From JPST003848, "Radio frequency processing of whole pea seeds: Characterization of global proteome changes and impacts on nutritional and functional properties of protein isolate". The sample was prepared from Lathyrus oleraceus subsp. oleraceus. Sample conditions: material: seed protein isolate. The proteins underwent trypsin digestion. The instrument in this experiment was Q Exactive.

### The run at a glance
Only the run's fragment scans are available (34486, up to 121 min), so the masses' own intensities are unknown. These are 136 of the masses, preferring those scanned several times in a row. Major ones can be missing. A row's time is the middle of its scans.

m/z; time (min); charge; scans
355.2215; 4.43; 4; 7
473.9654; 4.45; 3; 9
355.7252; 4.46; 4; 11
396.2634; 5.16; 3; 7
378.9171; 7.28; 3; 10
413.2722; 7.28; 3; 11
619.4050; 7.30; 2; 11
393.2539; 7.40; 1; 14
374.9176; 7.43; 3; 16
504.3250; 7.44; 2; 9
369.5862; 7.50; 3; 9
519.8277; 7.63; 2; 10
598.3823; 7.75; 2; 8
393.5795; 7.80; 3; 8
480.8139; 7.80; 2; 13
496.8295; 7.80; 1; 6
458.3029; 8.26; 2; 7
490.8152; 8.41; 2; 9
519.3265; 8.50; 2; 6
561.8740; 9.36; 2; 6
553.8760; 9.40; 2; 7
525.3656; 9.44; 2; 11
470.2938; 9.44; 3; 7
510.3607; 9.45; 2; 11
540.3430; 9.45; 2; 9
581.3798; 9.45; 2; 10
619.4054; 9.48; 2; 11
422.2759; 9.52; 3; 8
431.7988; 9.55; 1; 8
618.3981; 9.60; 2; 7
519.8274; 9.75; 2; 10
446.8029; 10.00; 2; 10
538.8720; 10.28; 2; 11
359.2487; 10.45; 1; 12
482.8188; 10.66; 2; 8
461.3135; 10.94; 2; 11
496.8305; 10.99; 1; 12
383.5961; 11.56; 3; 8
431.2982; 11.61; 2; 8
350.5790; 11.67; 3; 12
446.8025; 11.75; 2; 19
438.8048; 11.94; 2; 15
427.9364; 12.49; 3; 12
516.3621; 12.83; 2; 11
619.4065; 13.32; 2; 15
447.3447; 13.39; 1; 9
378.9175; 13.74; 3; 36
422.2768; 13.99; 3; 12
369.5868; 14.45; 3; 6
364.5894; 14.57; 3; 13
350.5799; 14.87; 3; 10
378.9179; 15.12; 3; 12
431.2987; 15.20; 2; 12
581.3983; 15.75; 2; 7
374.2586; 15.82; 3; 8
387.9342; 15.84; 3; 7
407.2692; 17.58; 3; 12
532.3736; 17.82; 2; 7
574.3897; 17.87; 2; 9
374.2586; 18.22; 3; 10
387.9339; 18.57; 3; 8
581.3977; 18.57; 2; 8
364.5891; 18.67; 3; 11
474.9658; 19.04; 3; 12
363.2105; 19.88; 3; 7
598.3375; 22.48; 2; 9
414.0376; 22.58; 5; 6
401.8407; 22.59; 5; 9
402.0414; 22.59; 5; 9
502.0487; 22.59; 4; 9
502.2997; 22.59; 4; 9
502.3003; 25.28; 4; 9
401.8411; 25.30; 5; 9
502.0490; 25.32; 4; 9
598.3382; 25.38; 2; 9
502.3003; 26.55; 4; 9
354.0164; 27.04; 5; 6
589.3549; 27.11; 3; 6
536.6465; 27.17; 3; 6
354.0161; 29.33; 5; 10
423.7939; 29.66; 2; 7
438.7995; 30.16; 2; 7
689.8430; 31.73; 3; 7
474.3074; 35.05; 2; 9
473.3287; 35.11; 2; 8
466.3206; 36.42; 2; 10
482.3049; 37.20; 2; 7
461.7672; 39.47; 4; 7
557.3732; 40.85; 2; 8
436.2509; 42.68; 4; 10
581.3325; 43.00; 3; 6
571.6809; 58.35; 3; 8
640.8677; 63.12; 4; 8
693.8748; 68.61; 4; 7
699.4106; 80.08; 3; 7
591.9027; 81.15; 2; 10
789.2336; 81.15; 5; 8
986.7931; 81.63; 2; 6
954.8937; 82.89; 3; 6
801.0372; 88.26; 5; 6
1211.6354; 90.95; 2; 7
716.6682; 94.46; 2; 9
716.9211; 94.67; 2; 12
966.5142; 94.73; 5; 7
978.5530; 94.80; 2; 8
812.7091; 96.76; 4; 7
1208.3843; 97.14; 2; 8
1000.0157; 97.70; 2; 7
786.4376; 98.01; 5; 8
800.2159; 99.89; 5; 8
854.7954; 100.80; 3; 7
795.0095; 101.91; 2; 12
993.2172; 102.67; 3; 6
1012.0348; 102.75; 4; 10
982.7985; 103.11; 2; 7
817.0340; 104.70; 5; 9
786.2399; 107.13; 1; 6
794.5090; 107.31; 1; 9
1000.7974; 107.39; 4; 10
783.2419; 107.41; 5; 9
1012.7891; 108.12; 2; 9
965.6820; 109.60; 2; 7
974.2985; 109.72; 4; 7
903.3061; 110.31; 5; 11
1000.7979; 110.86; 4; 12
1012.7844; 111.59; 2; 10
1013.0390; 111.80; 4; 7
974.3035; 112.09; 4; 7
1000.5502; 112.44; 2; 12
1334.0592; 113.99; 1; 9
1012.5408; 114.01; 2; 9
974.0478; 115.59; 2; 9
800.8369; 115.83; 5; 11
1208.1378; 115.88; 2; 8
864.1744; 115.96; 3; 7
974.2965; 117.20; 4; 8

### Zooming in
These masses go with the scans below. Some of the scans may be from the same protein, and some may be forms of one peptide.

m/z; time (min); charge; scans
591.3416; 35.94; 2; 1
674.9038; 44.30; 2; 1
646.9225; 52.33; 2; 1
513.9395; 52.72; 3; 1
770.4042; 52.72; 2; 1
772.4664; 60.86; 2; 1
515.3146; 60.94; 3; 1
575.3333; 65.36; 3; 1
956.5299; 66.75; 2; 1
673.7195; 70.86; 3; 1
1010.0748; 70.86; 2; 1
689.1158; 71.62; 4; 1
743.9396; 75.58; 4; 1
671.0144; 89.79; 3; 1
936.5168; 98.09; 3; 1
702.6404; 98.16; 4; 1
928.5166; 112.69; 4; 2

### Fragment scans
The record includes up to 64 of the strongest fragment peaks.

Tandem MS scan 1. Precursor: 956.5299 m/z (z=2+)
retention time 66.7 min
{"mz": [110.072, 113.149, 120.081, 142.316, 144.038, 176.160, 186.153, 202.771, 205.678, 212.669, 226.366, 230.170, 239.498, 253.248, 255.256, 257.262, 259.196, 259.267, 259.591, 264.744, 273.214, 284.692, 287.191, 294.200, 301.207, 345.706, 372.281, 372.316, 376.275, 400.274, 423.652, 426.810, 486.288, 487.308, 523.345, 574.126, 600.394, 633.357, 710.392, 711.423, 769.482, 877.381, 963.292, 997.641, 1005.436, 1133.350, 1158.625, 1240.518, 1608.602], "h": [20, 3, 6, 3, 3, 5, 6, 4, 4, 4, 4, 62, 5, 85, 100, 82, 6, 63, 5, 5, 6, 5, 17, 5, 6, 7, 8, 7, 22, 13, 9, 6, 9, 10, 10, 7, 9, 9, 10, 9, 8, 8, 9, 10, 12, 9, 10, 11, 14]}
Best candidate: (+229.16)-GISLTGEQWSTFK(+229.16)
Est. probability: 0.90
Source protein: DEK-C domain-containing protein (KIW84_070700, A0A9D4ZUT0)
Fragment matches: 376.275 [y1] | 523.345 [y2] | 711.423 [y4] | 287.191 [b1] | 400.274 [b2] | 487.308 [b3] | 600.394 [b4] | 259.196 [a1] | 372.281 [a2] | 120.081 [F immonium] | 230.170 [cleaved tag]

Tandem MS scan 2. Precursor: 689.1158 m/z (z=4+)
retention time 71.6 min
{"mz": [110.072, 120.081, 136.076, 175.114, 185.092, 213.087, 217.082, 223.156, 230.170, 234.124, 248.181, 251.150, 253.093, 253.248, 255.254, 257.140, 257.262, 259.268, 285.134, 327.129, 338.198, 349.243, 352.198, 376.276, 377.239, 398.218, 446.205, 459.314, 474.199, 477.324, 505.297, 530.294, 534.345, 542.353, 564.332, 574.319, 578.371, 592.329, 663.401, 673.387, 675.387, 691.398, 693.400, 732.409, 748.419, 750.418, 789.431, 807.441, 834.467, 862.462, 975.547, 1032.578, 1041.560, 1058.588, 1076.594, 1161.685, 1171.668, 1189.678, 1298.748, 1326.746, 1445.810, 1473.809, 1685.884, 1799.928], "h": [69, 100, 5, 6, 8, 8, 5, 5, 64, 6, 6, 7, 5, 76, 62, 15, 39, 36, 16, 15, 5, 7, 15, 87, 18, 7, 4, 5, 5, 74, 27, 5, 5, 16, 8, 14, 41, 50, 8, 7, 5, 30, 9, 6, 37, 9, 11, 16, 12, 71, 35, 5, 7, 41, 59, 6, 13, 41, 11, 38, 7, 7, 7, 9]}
Best candidate: (+229.16)-FQSVGNITLHFPDNFGGDTTK(+229.16)
Est. probability: 0.99
Source protein: PITH domain-containing protein (KIW84_015153, A0A9D5H072)
Fragment matches: 376.276 [y1] | 477.324 [y2] | 578.371 [y3] | 693.400 [y4] | 750.418 [y5] | 807.441 [y6] | 377.239 [b1] | 505.297 [b2] | 592.329 [b3] | 691.398 [b4] | 748.419 [b5] | 862.462 [b6] | 975.547 [b7] | 1076.594 [b8] | 1189.678 [b9] | 1326.746 [b10] | 1473.809 [b11] | 1685.884 [b13] | 1799.928 [b14] | 459.314 [y2-H2O] | 675.387 [y4-H2O] | 338.198 [y4-H2O++] | 732.409 [y5-H2O] | 789.431 [y6-H2O] | 574.319 [b3-H2O] | 673.387 [b4-H2O] | 1058.588 [b8-H2O] | 1171.668 [b9-H2O] | 349.243 [a1] | 564.332 [a3] | 663.401 [a4] | 834.467 [a6] | 1161.685 [a9] | 1298.748 [a10] | 1445.810 [a11] | 185.092 [internal-PD-CO] | 213.087 [internal-PD] | 217.082 [internal-DT] | 223.156 [internal-LH-CO] | 251.150 [internal-LH] | 257.140 [internal-HF-CO] | 285.134 [internal-HF] | 327.129 [internal-PDN] | 352.198 [internal-TLH] | 398.218 [internal-LHF] | 474.199 [internal-FPDN] | 110.072 [H immonium] | 120.081 [F immonium] | 230.170 [cleaved tag]

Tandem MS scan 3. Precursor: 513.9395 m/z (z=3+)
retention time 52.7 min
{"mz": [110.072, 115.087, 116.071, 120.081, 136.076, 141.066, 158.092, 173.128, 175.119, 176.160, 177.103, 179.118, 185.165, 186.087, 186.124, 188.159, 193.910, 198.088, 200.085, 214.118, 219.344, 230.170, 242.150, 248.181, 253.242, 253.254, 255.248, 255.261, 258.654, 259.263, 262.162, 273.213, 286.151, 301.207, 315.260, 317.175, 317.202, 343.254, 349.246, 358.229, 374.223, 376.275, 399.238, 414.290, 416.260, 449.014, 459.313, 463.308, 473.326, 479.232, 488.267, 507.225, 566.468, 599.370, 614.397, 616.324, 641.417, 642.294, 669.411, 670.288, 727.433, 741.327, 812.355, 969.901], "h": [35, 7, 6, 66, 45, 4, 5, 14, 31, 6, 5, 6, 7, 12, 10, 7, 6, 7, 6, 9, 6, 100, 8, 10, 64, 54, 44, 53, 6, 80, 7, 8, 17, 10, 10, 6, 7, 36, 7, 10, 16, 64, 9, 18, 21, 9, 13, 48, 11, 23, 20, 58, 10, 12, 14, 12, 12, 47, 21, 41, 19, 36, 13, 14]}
Best candidate: [+229.1629]-AGC[+45.9877]YAANVVIQR
Est. probability: 0.90
Source protein: Adenosine kinase (KIW84_061963, A0A9D5A7P3)
Fragment matches: 175.119 [y1] | 416.260 [y3] | 614.397 [y5] | 301.207 [b1] | 358.229 [b2] | 507.225 [b3] | 670.288 [b4] | 741.327 [b5] | 812.355 [b6] | 158.092 [y1-NH3] | 286.151 [y2-NH3] | 399.238 [y3-NH3] | 273.213 [a1] | 479.232 [a3] | 642.294 [a4] | 136.076 [Y immonium] | 230.170 [cleaved tag]

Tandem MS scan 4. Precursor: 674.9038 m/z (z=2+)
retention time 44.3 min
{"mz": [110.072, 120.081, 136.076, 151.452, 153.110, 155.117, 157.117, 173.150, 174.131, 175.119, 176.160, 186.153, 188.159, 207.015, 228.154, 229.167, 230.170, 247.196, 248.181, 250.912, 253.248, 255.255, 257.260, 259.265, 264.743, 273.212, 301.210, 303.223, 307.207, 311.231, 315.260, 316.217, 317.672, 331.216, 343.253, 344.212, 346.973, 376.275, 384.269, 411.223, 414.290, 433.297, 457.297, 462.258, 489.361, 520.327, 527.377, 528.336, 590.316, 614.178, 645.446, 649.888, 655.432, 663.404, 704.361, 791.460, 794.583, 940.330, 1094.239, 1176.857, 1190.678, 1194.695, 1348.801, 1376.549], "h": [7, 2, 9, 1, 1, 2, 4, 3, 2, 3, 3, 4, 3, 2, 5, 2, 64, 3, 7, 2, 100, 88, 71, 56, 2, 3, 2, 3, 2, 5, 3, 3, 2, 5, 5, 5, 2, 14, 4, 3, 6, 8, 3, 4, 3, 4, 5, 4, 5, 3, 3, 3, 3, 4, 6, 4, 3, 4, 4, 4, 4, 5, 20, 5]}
Best candidate: (+229.16)-TMQNIVGK(+229.16)
Est. probability: 0.90
Source protein: Beta-glucosidase 44 (KIW84_010837, A0A9D4YL32)
Fragment matches: 376.275 [y1] | 433.297 [y2] | 645.446 [y4] | 331.216 [b1] | 462.258 [b2] | 590.316 [b3] | 704.361 [b4] | 303.223 [a1] | 1348.801 [precursor] | 230.170 [cleaved tag]

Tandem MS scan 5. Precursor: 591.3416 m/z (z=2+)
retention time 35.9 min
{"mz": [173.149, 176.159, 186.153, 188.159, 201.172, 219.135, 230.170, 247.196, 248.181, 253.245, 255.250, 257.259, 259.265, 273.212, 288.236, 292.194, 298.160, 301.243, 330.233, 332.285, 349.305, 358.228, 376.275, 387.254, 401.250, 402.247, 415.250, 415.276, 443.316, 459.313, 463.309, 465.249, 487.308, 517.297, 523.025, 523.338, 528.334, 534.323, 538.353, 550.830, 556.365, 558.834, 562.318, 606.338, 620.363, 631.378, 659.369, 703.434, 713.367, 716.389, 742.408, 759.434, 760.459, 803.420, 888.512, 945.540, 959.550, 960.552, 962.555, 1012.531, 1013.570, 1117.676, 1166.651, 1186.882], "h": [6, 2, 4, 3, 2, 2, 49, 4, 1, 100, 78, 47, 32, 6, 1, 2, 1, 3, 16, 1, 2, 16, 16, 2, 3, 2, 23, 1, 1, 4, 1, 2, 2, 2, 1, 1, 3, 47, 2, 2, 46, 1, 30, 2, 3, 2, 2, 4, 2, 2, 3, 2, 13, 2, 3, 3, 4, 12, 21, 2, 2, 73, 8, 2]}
Best candidate: no peptide assigned

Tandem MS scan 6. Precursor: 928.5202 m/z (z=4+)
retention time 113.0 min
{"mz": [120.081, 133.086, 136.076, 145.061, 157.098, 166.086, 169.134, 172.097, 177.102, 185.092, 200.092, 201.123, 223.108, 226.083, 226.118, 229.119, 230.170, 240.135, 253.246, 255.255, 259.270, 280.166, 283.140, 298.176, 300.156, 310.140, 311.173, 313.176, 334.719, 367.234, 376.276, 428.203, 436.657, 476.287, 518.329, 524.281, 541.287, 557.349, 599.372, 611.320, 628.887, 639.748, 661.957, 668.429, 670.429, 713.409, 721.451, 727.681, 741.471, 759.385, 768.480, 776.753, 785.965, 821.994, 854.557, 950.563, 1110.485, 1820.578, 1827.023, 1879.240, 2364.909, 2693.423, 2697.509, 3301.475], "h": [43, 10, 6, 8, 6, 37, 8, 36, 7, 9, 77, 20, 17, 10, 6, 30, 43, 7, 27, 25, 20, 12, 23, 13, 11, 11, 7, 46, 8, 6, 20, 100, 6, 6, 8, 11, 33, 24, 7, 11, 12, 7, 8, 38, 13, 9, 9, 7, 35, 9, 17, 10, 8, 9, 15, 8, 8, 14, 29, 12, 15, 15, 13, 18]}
Best candidate: none found

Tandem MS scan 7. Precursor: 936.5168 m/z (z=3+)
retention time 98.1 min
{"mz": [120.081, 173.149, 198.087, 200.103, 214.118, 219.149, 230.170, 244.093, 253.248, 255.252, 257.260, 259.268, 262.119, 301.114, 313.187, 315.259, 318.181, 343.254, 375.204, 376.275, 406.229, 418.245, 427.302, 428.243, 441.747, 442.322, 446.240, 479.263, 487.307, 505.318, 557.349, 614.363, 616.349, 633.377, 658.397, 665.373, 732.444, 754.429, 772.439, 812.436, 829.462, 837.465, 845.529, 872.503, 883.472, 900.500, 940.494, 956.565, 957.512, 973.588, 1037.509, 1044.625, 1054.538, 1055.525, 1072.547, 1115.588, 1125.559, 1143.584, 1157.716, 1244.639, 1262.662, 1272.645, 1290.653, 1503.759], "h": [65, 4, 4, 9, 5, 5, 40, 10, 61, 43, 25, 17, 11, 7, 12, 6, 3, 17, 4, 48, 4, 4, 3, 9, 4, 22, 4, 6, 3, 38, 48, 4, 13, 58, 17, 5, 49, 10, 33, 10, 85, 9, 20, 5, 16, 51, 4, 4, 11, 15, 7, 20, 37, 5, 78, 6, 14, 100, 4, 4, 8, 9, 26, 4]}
Best candidate: (+229.16)-LVDTNGAGDAFVGGFLAQLVQEK(+229.16)
Est. probability: 0.99
Source protein: Adenosine kinase (KIW84_061963, A0A9D5A7P3)
Fragment matches: 376.275 [y1] | 505.318 [y2] | 633.377 [y3] | 732.444 [y4] | 845.529 [y5] | 973.588 [y6] | 1044.625 [y7] | 1157.716 [y8] | 343.254 [b1] | 442.322 [b2] | 557.349 [b3] | 658.397 [b4] | 772.439 [b5] | 829.462 [b6] | 900.500 [b7] | 957.512 [b8] | 1072.547 [b9] | 1143.584 [b10] | 1290.653 [b11] | 1503.759 [b14] | 487.307 [y2-H2O] | 616.349 [y3-NH3] | 956.565 [y6-NH3] | 754.429 [b5-H2O] | 812.436 [b6-NH3] | 883.472 [b7-NH3] | 940.494 [b8-NH3] | 1054.538 [b9-H2O] | 1055.525 [b9-NH3] | 1272.645 [b11-H2O] | 315.259 [a1] | 872.503 [a7] | 1115.588 [a10] | 1262.662 [a11] | 200.103 [internal-AQ] | 214.118 [internal-VGG] | 244.093 [internal-AGD] | 262.119 [internal-GGF] | 301.114 [internal-GAGD] | 313.187 [internal-LAQ] | 318.181 [internal-AFV] | 375.204 [internal-AFVG] | 120.081 [F immonium] | 230.170 [cleaved tag]

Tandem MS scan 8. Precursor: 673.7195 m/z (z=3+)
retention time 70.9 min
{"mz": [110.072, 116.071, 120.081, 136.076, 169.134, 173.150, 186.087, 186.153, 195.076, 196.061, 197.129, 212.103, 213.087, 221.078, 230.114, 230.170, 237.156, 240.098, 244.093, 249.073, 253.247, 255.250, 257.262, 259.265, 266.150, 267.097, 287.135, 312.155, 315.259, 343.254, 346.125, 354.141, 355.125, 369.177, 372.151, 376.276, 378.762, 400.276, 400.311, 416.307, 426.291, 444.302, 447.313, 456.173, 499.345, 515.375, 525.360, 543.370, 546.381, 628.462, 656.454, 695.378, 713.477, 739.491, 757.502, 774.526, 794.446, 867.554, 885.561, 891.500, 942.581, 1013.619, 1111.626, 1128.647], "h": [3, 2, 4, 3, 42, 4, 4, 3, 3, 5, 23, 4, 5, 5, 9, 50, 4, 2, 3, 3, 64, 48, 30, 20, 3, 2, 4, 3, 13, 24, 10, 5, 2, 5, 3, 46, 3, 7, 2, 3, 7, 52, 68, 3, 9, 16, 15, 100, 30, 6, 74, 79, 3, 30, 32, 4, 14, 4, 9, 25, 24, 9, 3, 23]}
Best candidate: [+229.1629]-ITVITQGADPVC[+45.9877]VAK[+229.1629]
Est. probability: 0.90
Source protein: Adenosine kinase (KIW84_061963, A0A9D5A7P3)
Fragment matches: 376.276 [y1] | 447.313 [y2] | 546.381 [y3] | 695.378 [y4] | 794.446 [y5] | 891.500 [y6] | 343.254 [b1] | 444.302 [b2] | 543.370 [b3] | 656.454 [b4] | 757.502 [b5] | 885.561 [b6] | 942.581 [b7] | 1013.619 [b8] | 1128.647 [b9] | 426.291 [b2-H2O] | 525.360 [b3-H2O] | 739.491 [b5-H2O] | 867.554 [b6-H2O] | 1111.626 [b9-NH3] | 315.259 [a1] | 416.307 [a2] | 515.375 [a3] | 628.462 [a4] | 169.134 [internal-PV-CO] | 186.087 [internal-QG] | 197.129 [internal-PV] | 212.103 [internal-TQ-H2O] | 213.087 [internal-DP] | 221.078 [internal-VC[+45.9877]-CO] | 230.114 [internal-TQ] | 244.093 [internal-GAD] | 249.073 [internal-VC[+45.9877]] | 287.135 [internal-TQG] | 312.155 [internal-DPV] | 346.125 [internal-PVC[+45.9877]] | 372.151 [internal-QGAD] | 230.170 [cleaved tag]

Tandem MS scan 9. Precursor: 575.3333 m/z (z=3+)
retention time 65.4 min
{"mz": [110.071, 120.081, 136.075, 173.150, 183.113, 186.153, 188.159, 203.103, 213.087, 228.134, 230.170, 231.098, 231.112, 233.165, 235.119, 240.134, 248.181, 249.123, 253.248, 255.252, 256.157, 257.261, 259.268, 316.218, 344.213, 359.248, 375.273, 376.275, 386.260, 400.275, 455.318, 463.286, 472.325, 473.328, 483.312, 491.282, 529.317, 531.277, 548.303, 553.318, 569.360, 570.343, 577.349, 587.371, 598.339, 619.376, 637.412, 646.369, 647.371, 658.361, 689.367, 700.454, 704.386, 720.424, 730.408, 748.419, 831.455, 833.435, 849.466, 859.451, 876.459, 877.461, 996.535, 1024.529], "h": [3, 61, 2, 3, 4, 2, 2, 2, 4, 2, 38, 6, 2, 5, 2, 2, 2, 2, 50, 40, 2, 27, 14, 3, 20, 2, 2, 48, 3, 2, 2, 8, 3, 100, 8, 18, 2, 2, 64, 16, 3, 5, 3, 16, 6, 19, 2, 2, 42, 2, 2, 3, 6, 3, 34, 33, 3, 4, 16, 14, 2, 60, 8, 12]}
Best candidate: (+229.16)-NFGVTEFINPK(+229.16)
Est. probability: 0.99
Source protein: Alcohol dehydrogenase class-3 (P80572)
Fragment matches: 376.275 [y1] | 473.328 [y2] | 587.371 [y3] | 700.454 [y4] | 344.213 [b1] | 491.282 [b2] | 548.303 [b3] | 647.371 [b4] | 748.419 [b5] | 877.461 [b6] | 1024.529 [b7] | 359.248 [y1-NH3] | 455.318 [y2-H2O] | 569.360 [y3-H2O] | 570.343 [y3-NH3] | 531.277 [b3-NH3] | 730.408 [b5-H2O] | 859.451 [b6-H2O] | 316.218 [a1] | 463.286 [a2] | 619.376 [a4] | 720.424 [a5] | 849.466 [a6] | 996.535 [a7] | 203.103 [internal-TE-CO] | 213.087 [internal-TE-H2O] | 228.134 [internal-IN] | 231.098 [internal-TE] | 120.081 [F immonium] | 230.170 [cleaved tag]

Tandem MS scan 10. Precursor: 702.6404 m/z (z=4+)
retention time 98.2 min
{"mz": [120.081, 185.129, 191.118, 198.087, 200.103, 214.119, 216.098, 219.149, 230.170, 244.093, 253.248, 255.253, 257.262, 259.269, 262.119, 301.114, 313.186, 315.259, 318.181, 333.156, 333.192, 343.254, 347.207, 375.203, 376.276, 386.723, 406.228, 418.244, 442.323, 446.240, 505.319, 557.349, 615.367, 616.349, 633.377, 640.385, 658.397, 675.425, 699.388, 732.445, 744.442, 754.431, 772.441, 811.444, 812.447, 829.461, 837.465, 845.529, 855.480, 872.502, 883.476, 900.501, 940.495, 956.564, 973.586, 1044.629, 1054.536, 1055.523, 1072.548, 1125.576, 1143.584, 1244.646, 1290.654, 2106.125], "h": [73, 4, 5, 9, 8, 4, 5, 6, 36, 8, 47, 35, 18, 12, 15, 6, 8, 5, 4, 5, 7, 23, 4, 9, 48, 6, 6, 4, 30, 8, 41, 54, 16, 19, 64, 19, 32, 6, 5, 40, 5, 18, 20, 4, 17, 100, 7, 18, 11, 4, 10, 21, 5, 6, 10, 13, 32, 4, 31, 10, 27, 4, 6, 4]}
Same neutral mass as scan 7, in a different charge state and at about the same time. Shared peaks include scan 7's b11, y1, y2, y3, y4, y5, y6 and y7.
Best candidate: (+229.16)-LVDTNGAGDAFVGGFLAQLVQEK(+229.16)
Est. probability: 0.99
Source protein: Adenosine kinase (KIW84_061963, A0A9D5A7P3)
Fragment matches: 376.276 [y1] | 505.319 [y2] | 633.377 [y3] | 732.445 [y4] | 845.529 [y5] | 973.586 [y6] | 1044.629 [y7] | 343.254 [b1] | 442.323 [b2] | 557.349 [b3] | 658.397 [b4] | 772.441 [b5] | 829.461 [b6] | 900.501 [b7] | 1072.548 [b9] | 1143.584 [b10] | 1290.654 [b11] | 615.367 [y3-H2O] | 616.349 [y3-NH3] | 956.564 [y6-NH3] | 640.385 [b4-H2O] | 754.431 [b5-H2O] | 811.444 [b6-H2O] | 883.476 [b7-NH3] | 940.495 [b8-NH3] | 1054.536 [b9-H2O] | 1055.523 [b9-NH3] | 1125.576 [b10-H2O] | 315.259 [a1] | 744.442 [a5] | 872.502 [a7] | 185.129 [internal-LA] | 198.087 [internal-TN-H2O] | 200.103 [internal-AQ] | 214.119 [internal-VGG] | 216.098 [internal-TN] | 244.093 [internal-AGD] | 262.119 [internal-GGF] | 301.114 [internal-GAGD] | 313.186 [internal-LAQ] | 318.181 [internal-AFV] | 375.203 [internal-AFVG] | 120.081 [F immonium] | 230.170 [cleaved tag]

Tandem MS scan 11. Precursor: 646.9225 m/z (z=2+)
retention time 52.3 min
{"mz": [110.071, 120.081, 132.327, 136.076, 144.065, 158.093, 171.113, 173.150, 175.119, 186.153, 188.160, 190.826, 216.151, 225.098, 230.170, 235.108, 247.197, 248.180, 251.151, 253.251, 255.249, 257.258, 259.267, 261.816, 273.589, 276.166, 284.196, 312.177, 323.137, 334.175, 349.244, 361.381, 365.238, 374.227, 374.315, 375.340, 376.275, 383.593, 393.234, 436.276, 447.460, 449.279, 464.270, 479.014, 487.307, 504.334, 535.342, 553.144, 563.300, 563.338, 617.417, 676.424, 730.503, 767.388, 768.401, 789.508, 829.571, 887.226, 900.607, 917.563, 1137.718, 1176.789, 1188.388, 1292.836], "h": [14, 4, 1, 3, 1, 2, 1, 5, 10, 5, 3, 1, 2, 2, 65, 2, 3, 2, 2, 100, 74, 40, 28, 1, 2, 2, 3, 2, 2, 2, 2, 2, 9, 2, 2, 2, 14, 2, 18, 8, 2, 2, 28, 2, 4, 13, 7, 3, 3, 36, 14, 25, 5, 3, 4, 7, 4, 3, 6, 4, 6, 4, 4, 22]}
Best candidate: (+229.16)-YAVIIQK(+229.16)
Est. probability: 0.99
Source protein: Patellin-3 (KIW84_074704, A0A9D5A0W7)
Fragment matches: 376.275 [y1] | 504.334 [y2] | 617.417 [y3] | 730.503 [y4] | 829.571 [y5] | 900.607 [y6] | 393.234 [b1] | 464.270 [b2] | 563.338 [b3] | 676.424 [b4] | 789.508 [b5] | 917.563 [b6] | 487.307 [y2-NH3] | 365.238 [a1] | 436.276 [a2] | 535.342 [a3] | 1292.836 [precursor] | 284.196 [internal-AVI] | 136.076 [Y immonium] | 230.170 [cleaved tag]

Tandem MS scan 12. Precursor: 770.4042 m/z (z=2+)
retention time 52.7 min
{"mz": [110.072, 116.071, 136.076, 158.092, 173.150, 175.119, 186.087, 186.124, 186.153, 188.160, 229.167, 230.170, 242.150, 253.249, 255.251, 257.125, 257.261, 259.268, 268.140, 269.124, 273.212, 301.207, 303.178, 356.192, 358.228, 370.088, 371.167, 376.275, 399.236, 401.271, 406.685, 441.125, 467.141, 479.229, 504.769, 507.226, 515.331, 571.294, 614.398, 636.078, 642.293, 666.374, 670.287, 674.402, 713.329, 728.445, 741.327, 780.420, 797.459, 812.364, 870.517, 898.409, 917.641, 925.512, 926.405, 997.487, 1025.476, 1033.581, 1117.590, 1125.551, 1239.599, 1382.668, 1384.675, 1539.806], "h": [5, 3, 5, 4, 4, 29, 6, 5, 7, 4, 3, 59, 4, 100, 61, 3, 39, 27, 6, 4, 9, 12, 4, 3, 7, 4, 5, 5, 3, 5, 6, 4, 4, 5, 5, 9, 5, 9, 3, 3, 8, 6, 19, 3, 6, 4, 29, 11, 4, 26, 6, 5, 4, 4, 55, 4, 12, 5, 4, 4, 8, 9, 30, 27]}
The same neutral mass as scan 3, at another charge and at about the same time. The peaks in common include scan 3's b1, b2, b3, b4, b5, b6, y1 and y5.
Best candidate: [+229.1629]-AGC[+45.9877]YAANVVIQR
Est. probability: 0.90
Source protein: Adenosine kinase (KIW84_061963, A0A9D5A7P3)
Fragment matches: 175.119 [y1] | 303.178 [y2] | 515.331 [y4] | 614.398 [y5] | 728.445 [y6] | 870.517 [y8] | 1033.581 [y9] | 1239.599 [y11] | 301.207 [b1] | 358.228 [b2] | 507.226 [b3] | 670.287 [b4] | 741.327 [b5] | 812.364 [b6] | 926.405 [b7] | 1025.476 [b8] | 158.092 [y1-NH3] | 399.236 [y3-NH3] | 273.212 [a1] | 479.229 [a3] | 642.293 [a4] | 713.329 [a5] | 898.409 [a7] | 997.487 [a8] | 1539.806 [precursor] | 257.125 [internal-AAN] | 356.192 [internal-AANV] | 370.088 [internal-GC[+45.9877]Y] | 441.125 [internal-GC[+45.9877]YA] | 136.076 [Y immonium] | 230.170 [cleaved tag]

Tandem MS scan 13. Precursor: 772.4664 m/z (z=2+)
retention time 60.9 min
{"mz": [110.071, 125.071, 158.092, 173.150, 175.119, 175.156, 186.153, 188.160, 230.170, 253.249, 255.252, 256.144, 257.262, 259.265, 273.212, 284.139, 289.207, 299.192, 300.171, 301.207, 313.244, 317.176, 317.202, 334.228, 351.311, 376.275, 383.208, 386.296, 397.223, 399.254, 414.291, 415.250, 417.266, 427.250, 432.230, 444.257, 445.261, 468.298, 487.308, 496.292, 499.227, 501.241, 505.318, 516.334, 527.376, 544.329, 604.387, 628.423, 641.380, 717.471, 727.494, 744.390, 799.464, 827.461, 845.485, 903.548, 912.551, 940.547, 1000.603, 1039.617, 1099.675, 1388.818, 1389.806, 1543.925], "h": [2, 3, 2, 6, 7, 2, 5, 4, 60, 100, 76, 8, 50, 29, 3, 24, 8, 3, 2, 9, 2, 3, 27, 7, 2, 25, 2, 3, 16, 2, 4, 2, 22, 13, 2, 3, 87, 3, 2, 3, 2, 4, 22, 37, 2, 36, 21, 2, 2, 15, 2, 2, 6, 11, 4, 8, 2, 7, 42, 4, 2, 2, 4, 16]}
Best candidate: (+229.16)-SQVPWLVEK(+229.16)
Est. probability: 0.99
Source protein: Alcohol dehydrogenase class-3 (P80572)
Fragment matches: 376.275 [y1] | 505.318 [y2] | 604.387 [y3] | 717.471 [y4] | 903.548 [y5] | 1000.603 [y6] | 1099.675 [y7] | 317.202 [b1] | 445.261 [b2] | 544.329 [b3] | 641.380 [b4] | 827.461 [b5] | 940.547 [b6] | 1039.617 [b7] | 487.308 [y2-H2O] | 427.250 [b2-H2O] | 289.207 [a1] | 417.266 [a2] | 516.334 [a3] | 799.464 [a5] | 912.551 [a6] | 1543.925 [precursor] | 256.144 [internal-PW-CO] | 284.139 [internal-PW] | 300.171 [internal-WL] | 383.208 [internal-VPW] | 397.223 [internal-PWL] | 496.292 [internal-VPWL] | 230.170 [cleaved tag]

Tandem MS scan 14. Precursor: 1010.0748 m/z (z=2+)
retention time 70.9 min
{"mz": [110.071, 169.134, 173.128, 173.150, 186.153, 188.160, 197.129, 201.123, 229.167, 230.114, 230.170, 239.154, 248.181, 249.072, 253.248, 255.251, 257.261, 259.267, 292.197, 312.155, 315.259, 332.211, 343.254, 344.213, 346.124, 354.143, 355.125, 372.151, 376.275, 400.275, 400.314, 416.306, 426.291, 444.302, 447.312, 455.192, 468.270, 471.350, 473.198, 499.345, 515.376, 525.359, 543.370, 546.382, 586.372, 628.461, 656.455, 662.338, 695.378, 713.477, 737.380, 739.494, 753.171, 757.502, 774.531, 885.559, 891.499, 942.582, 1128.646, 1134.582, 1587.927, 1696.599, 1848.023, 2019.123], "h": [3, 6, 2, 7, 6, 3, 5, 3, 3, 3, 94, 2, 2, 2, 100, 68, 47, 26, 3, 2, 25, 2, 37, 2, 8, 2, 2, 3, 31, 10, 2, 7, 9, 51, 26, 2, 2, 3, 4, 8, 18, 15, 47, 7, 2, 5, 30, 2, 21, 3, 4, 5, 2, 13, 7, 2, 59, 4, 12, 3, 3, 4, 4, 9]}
The same neutral mass as scan 8, at another charge and at about the same time. Shared peaks include that scan's b6, b7, b9, y1, y2, y3, y4 and y6.
Best candidate: [+229.1629]-ITVITQGADPVC[+45.9877]VAK[+229.1629]
Est. probability: 0.90
Source protein: Adenosine kinase (KIW84_061963, A0A9D5A7P3)
Fragment matches: 376.275 [y1] | 447.312 [y2] | 546.382 [y3] | 695.378 [y4] | 891.499 [y6] | 1134.582 [y9] | 343.254 [b1] | 444.302 [b2] | 543.370 [b3] | 656.455 [b4] | 757.502 [b5] | 885.559 [b6] | 942.582 [b7] | 1128.646 [b9] | 426.291 [b2-H2O] | 525.359 [b3-H2O] | 739.494 [b5-H2O] | 315.259 [a1] | 416.306 [a2] | 515.376 [a3] | 628.461 [a4] | 169.134 [internal-PV-CO] | 173.128 [internal-TV-CO] | 197.129 [internal-PV] | 201.123 [internal-TV] | 230.114 [internal-TQ] | 249.072 [internal-VC[+45.9877]] | 312.155 [internal-DPV] | 346.124 [internal-PVC[+45.9877]] | 372.151 [internal-QGAD] | 230.170 [cleaved tag]

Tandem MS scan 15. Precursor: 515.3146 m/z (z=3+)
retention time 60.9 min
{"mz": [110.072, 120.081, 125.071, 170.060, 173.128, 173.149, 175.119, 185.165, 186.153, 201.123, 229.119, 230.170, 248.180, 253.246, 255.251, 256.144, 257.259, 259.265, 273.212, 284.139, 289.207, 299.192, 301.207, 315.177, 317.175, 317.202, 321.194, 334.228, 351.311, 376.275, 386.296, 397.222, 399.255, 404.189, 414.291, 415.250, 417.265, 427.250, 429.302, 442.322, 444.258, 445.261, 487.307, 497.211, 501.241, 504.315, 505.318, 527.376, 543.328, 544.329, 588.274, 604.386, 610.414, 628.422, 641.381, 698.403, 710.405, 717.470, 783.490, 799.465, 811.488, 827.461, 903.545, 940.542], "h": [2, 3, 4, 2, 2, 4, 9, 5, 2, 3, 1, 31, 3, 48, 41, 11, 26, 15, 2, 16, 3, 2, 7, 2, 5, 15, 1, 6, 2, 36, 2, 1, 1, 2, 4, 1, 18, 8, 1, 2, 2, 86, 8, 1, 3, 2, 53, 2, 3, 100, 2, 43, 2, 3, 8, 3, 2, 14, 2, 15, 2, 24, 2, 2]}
Same neutral mass as scan 13, at another charge and at about the same time. Shared peaks include scan 13's b4, b5, b6, y1, y2, y3, y4 and y5.
Best candidate: (+229.16)-SQVPWLVEK(+229.16)
Est. probability: 0.99
Source protein: Alcohol dehydrogenase class-3 (P80572)
Fragment matches: 376.275 [y1] | 505.318 [y2] | 604.386 [y3] | 717.470 [y4] | 903.545 [y5] | 317.202 [b1] | 445.261 [b2] | 544.329 [b3] | 641.381 [b4] | 827.461 [b5] | 940.542 [b6] | 487.307 [y2-H2O] | 427.250 [b2-H2O] | 289.207 [a1] | 417.265 [a2] | 799.465 [a5] | 201.123 [internal-VE-CO] | 229.119 [internal-VE] | 256.144 [internal-PW-CO] | 284.139 [internal-PW] | 397.222 [internal-PWL] | 230.170 [cleaved tag]

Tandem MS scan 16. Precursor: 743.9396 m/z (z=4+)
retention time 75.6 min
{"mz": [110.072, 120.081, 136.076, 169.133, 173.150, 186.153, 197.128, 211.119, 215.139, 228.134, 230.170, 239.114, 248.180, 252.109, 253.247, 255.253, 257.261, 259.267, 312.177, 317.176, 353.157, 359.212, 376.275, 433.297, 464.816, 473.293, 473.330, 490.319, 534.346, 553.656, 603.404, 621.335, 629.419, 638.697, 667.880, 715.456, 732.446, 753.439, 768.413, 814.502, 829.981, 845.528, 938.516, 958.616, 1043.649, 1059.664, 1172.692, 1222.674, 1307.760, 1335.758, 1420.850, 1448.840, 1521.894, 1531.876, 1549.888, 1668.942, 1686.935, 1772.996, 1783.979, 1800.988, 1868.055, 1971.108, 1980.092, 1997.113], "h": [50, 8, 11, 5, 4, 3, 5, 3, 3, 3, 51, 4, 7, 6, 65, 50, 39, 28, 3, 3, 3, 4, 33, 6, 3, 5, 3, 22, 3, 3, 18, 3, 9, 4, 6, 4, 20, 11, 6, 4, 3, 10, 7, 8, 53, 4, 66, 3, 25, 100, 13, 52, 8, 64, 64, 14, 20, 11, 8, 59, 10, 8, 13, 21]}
Best candidate: (+229.16)-EIK(+229.16)VDEYITHNLTLLEINK(+229.16)
Est. probability: 0.99
Source protein: Alcohol dehydrogenase class-3 (P80572)
Fragment matches: 376.275 [y1] | 490.319 [y2] | 603.404 [y3] | 732.446 [y4] | 845.528 [y5] | 958.616 [y6] | 1059.664 [y7] | 1307.760 [y18++] | 359.212 [b1] | 464.816 [b4++] | 1043.649 [b5] | 1172.692 [b6] | 1335.758 [b7] | 1448.840 [b8] | 1549.888 [b9] | 1686.935 [b10] | 1800.988 [b11] | 638.697 [b12+++] | 473.293 [y2-NH3] | 1531.876 [b9-H2O] | 1668.942 [b10-H2O] | 1783.979 [b11-NH3] | 1997.113 [b13-H2O] | 1420.850 [a8] | 1521.894 [a9] | 1772.996 [a11] | 197.128 [internal-IT-H2O] | 211.119 [internal-TH-CO] | 215.139 [internal-IT] | 228.134 [internal-NL] | 239.114 [internal-TH] | 252.109 [internal-HN] | 353.157 [internal-THN] | 110.072 [H immonium] | 136.076 [Y immonium] | 230.170 [cleaved tag]

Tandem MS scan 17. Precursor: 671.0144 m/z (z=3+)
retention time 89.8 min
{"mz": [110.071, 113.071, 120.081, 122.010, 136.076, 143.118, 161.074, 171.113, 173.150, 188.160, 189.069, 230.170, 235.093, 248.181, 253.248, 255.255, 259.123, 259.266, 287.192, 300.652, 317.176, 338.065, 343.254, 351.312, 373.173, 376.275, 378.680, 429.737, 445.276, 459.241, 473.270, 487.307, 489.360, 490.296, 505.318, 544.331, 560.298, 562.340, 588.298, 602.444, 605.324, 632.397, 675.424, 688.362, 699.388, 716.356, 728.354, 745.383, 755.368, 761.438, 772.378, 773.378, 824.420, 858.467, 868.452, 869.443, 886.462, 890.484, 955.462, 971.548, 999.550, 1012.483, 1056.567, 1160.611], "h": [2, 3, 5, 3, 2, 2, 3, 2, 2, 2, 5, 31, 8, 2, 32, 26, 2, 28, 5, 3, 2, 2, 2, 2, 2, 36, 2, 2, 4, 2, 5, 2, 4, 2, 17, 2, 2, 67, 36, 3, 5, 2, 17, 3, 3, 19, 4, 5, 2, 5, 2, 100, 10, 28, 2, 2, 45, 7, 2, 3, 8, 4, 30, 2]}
Best candidate: [+229.1629]-GWDQGLLGMC[+45.9877]LGEK[+229.1629]
Est. probability: 0.90
Source protein: peptidylprolyl isomerase (KIW84_046115, A0A9D4XL02)
Fragment matches: 376.275 [y1] | 505.318 [y2] | 562.340 [y3] | 675.424 [y4] | 824.420 [y5] | 955.462 [y6] | 1012.483 [y7] | 287.192 [b1] | 473.270 [b2] | 588.298 [b3] | 716.356 [b4] | 773.378 [b5] | 886.462 [b6] | 999.550 [b7] | 1056.567 [b8] | 487.307 [y2-H2O] | 544.331 [y3-H2O] | 755.368 [b5-H2O] | 868.452 [b6-H2O] | 869.443 [b6-NH3] | 445.276 [a2] | 560.298 [a3] | 688.362 [a4] | 745.383 [a5] | 858.467 [a6] | 971.548 [a7] | 143.118 [internal-GL-CO] | 161.074 [internal-GM-CO] | 171.113 [internal-GL] | 189.069 [internal-GM] | 338.065 [internal-GMC[+45.9877]] | 230.170 [cleaved tag]
Probable co-eluting peptide: (+229.16)-LFAAEEISSMVLIK(+229.16) [z=3] - 489.360 [y2] | 602.444 [y3] | 632.397 [b4] | 761.438 [b5] | 890.484 [b6]

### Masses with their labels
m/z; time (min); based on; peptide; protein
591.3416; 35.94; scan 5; no label; -
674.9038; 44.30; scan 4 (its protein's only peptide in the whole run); (+229.16)-TMQNIVGK(+229.16); Beta-glucosidase 44 (A0A9D4YL32) (rests on one peptide)
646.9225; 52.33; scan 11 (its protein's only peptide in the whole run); (+229.16)-YAVIIQK(+229.16); Patellin-3 (A0A9D5A0W7) (rests on one peptide)
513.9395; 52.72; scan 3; [+229.1629]-AGC[+45.9877]YAANVVIQR; Adenosine kinase (A0A9D5A7P3)
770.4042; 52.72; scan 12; [+229.1629]-AGC[+45.9877]YAANVVIQR; Adenosine kinase (A0A9D5A7P3)
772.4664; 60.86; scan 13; (+229.16)-SQVPWLVEK(+229.16); Alcohol dehydrogenase class-3 (P80572)
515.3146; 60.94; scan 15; (+229.16)-SQVPWLVEK(+229.16); Alcohol dehydrogenase class-3 (P80572)
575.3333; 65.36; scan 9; (+229.16)-NFGVTEFINPK(+229.16); Alcohol dehydrogenase class-3 (P80572)
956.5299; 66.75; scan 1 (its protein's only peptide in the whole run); (+229.16)-GISLTGEQWSTFK(+229.16); DEK-C domain-containing protein (A0A9D4ZUT0) (rests on one peptide)
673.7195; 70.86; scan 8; [+229.1629]-ITVITQGADPVC[+45.9877]VAK[+229.1629]; Adenosine kinase (A0A9D5A7P3)
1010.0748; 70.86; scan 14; [+229.1629]-ITVITQGADPVC[+45.9877]VAK[+229.1629]; Adenosine kinase (A0A9D5A7P3)
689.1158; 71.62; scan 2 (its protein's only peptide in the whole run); (+229.16)-FQSVGNITLHFPDNFGGDTTK(+229.16); PITH domain-containing protein (A0A9D5H072) (rests on one peptide)
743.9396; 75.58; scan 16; (+229.16)-EIK(+229.16)VDEYITHNLTLLEINK(+229.16); Alcohol dehydrogenase class-3 (P80572)
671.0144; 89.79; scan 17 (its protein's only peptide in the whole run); [+229.1629]-GWDQGLLGMC[+45.9877]LGEK[+229.1629]; peptidylprolyl isomerase (A0A9D4XL02) (rests on one peptide)
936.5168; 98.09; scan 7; (+229.16)-LVDTNGAGDAFVGGFLAQLVQEK(+229.16); Adenosine kinase (A0A9D5A7P3)
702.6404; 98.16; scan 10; (+229.16)-LVDTNGAGDAFVGGFLAQLVQEK(+229.16); Adenosine kinase (A0A9D5A7P3)
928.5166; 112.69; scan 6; no label; -

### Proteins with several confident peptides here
- Scans 3, 7, 8, 10, 12 and 14: 3 peptides of Adenosine kinase (KIW84_061963, A0A9D5A7P3). These scans cover residues 257-271, 288-310 and 318-329 of its 341 residues.
- Scans 9, 13, 15 and 16: 3 peptides of Alcohol dehydrogenase class-3 (P80572). These scans cover residues 236-246, 328-336 and 341-359 of its 378 residues.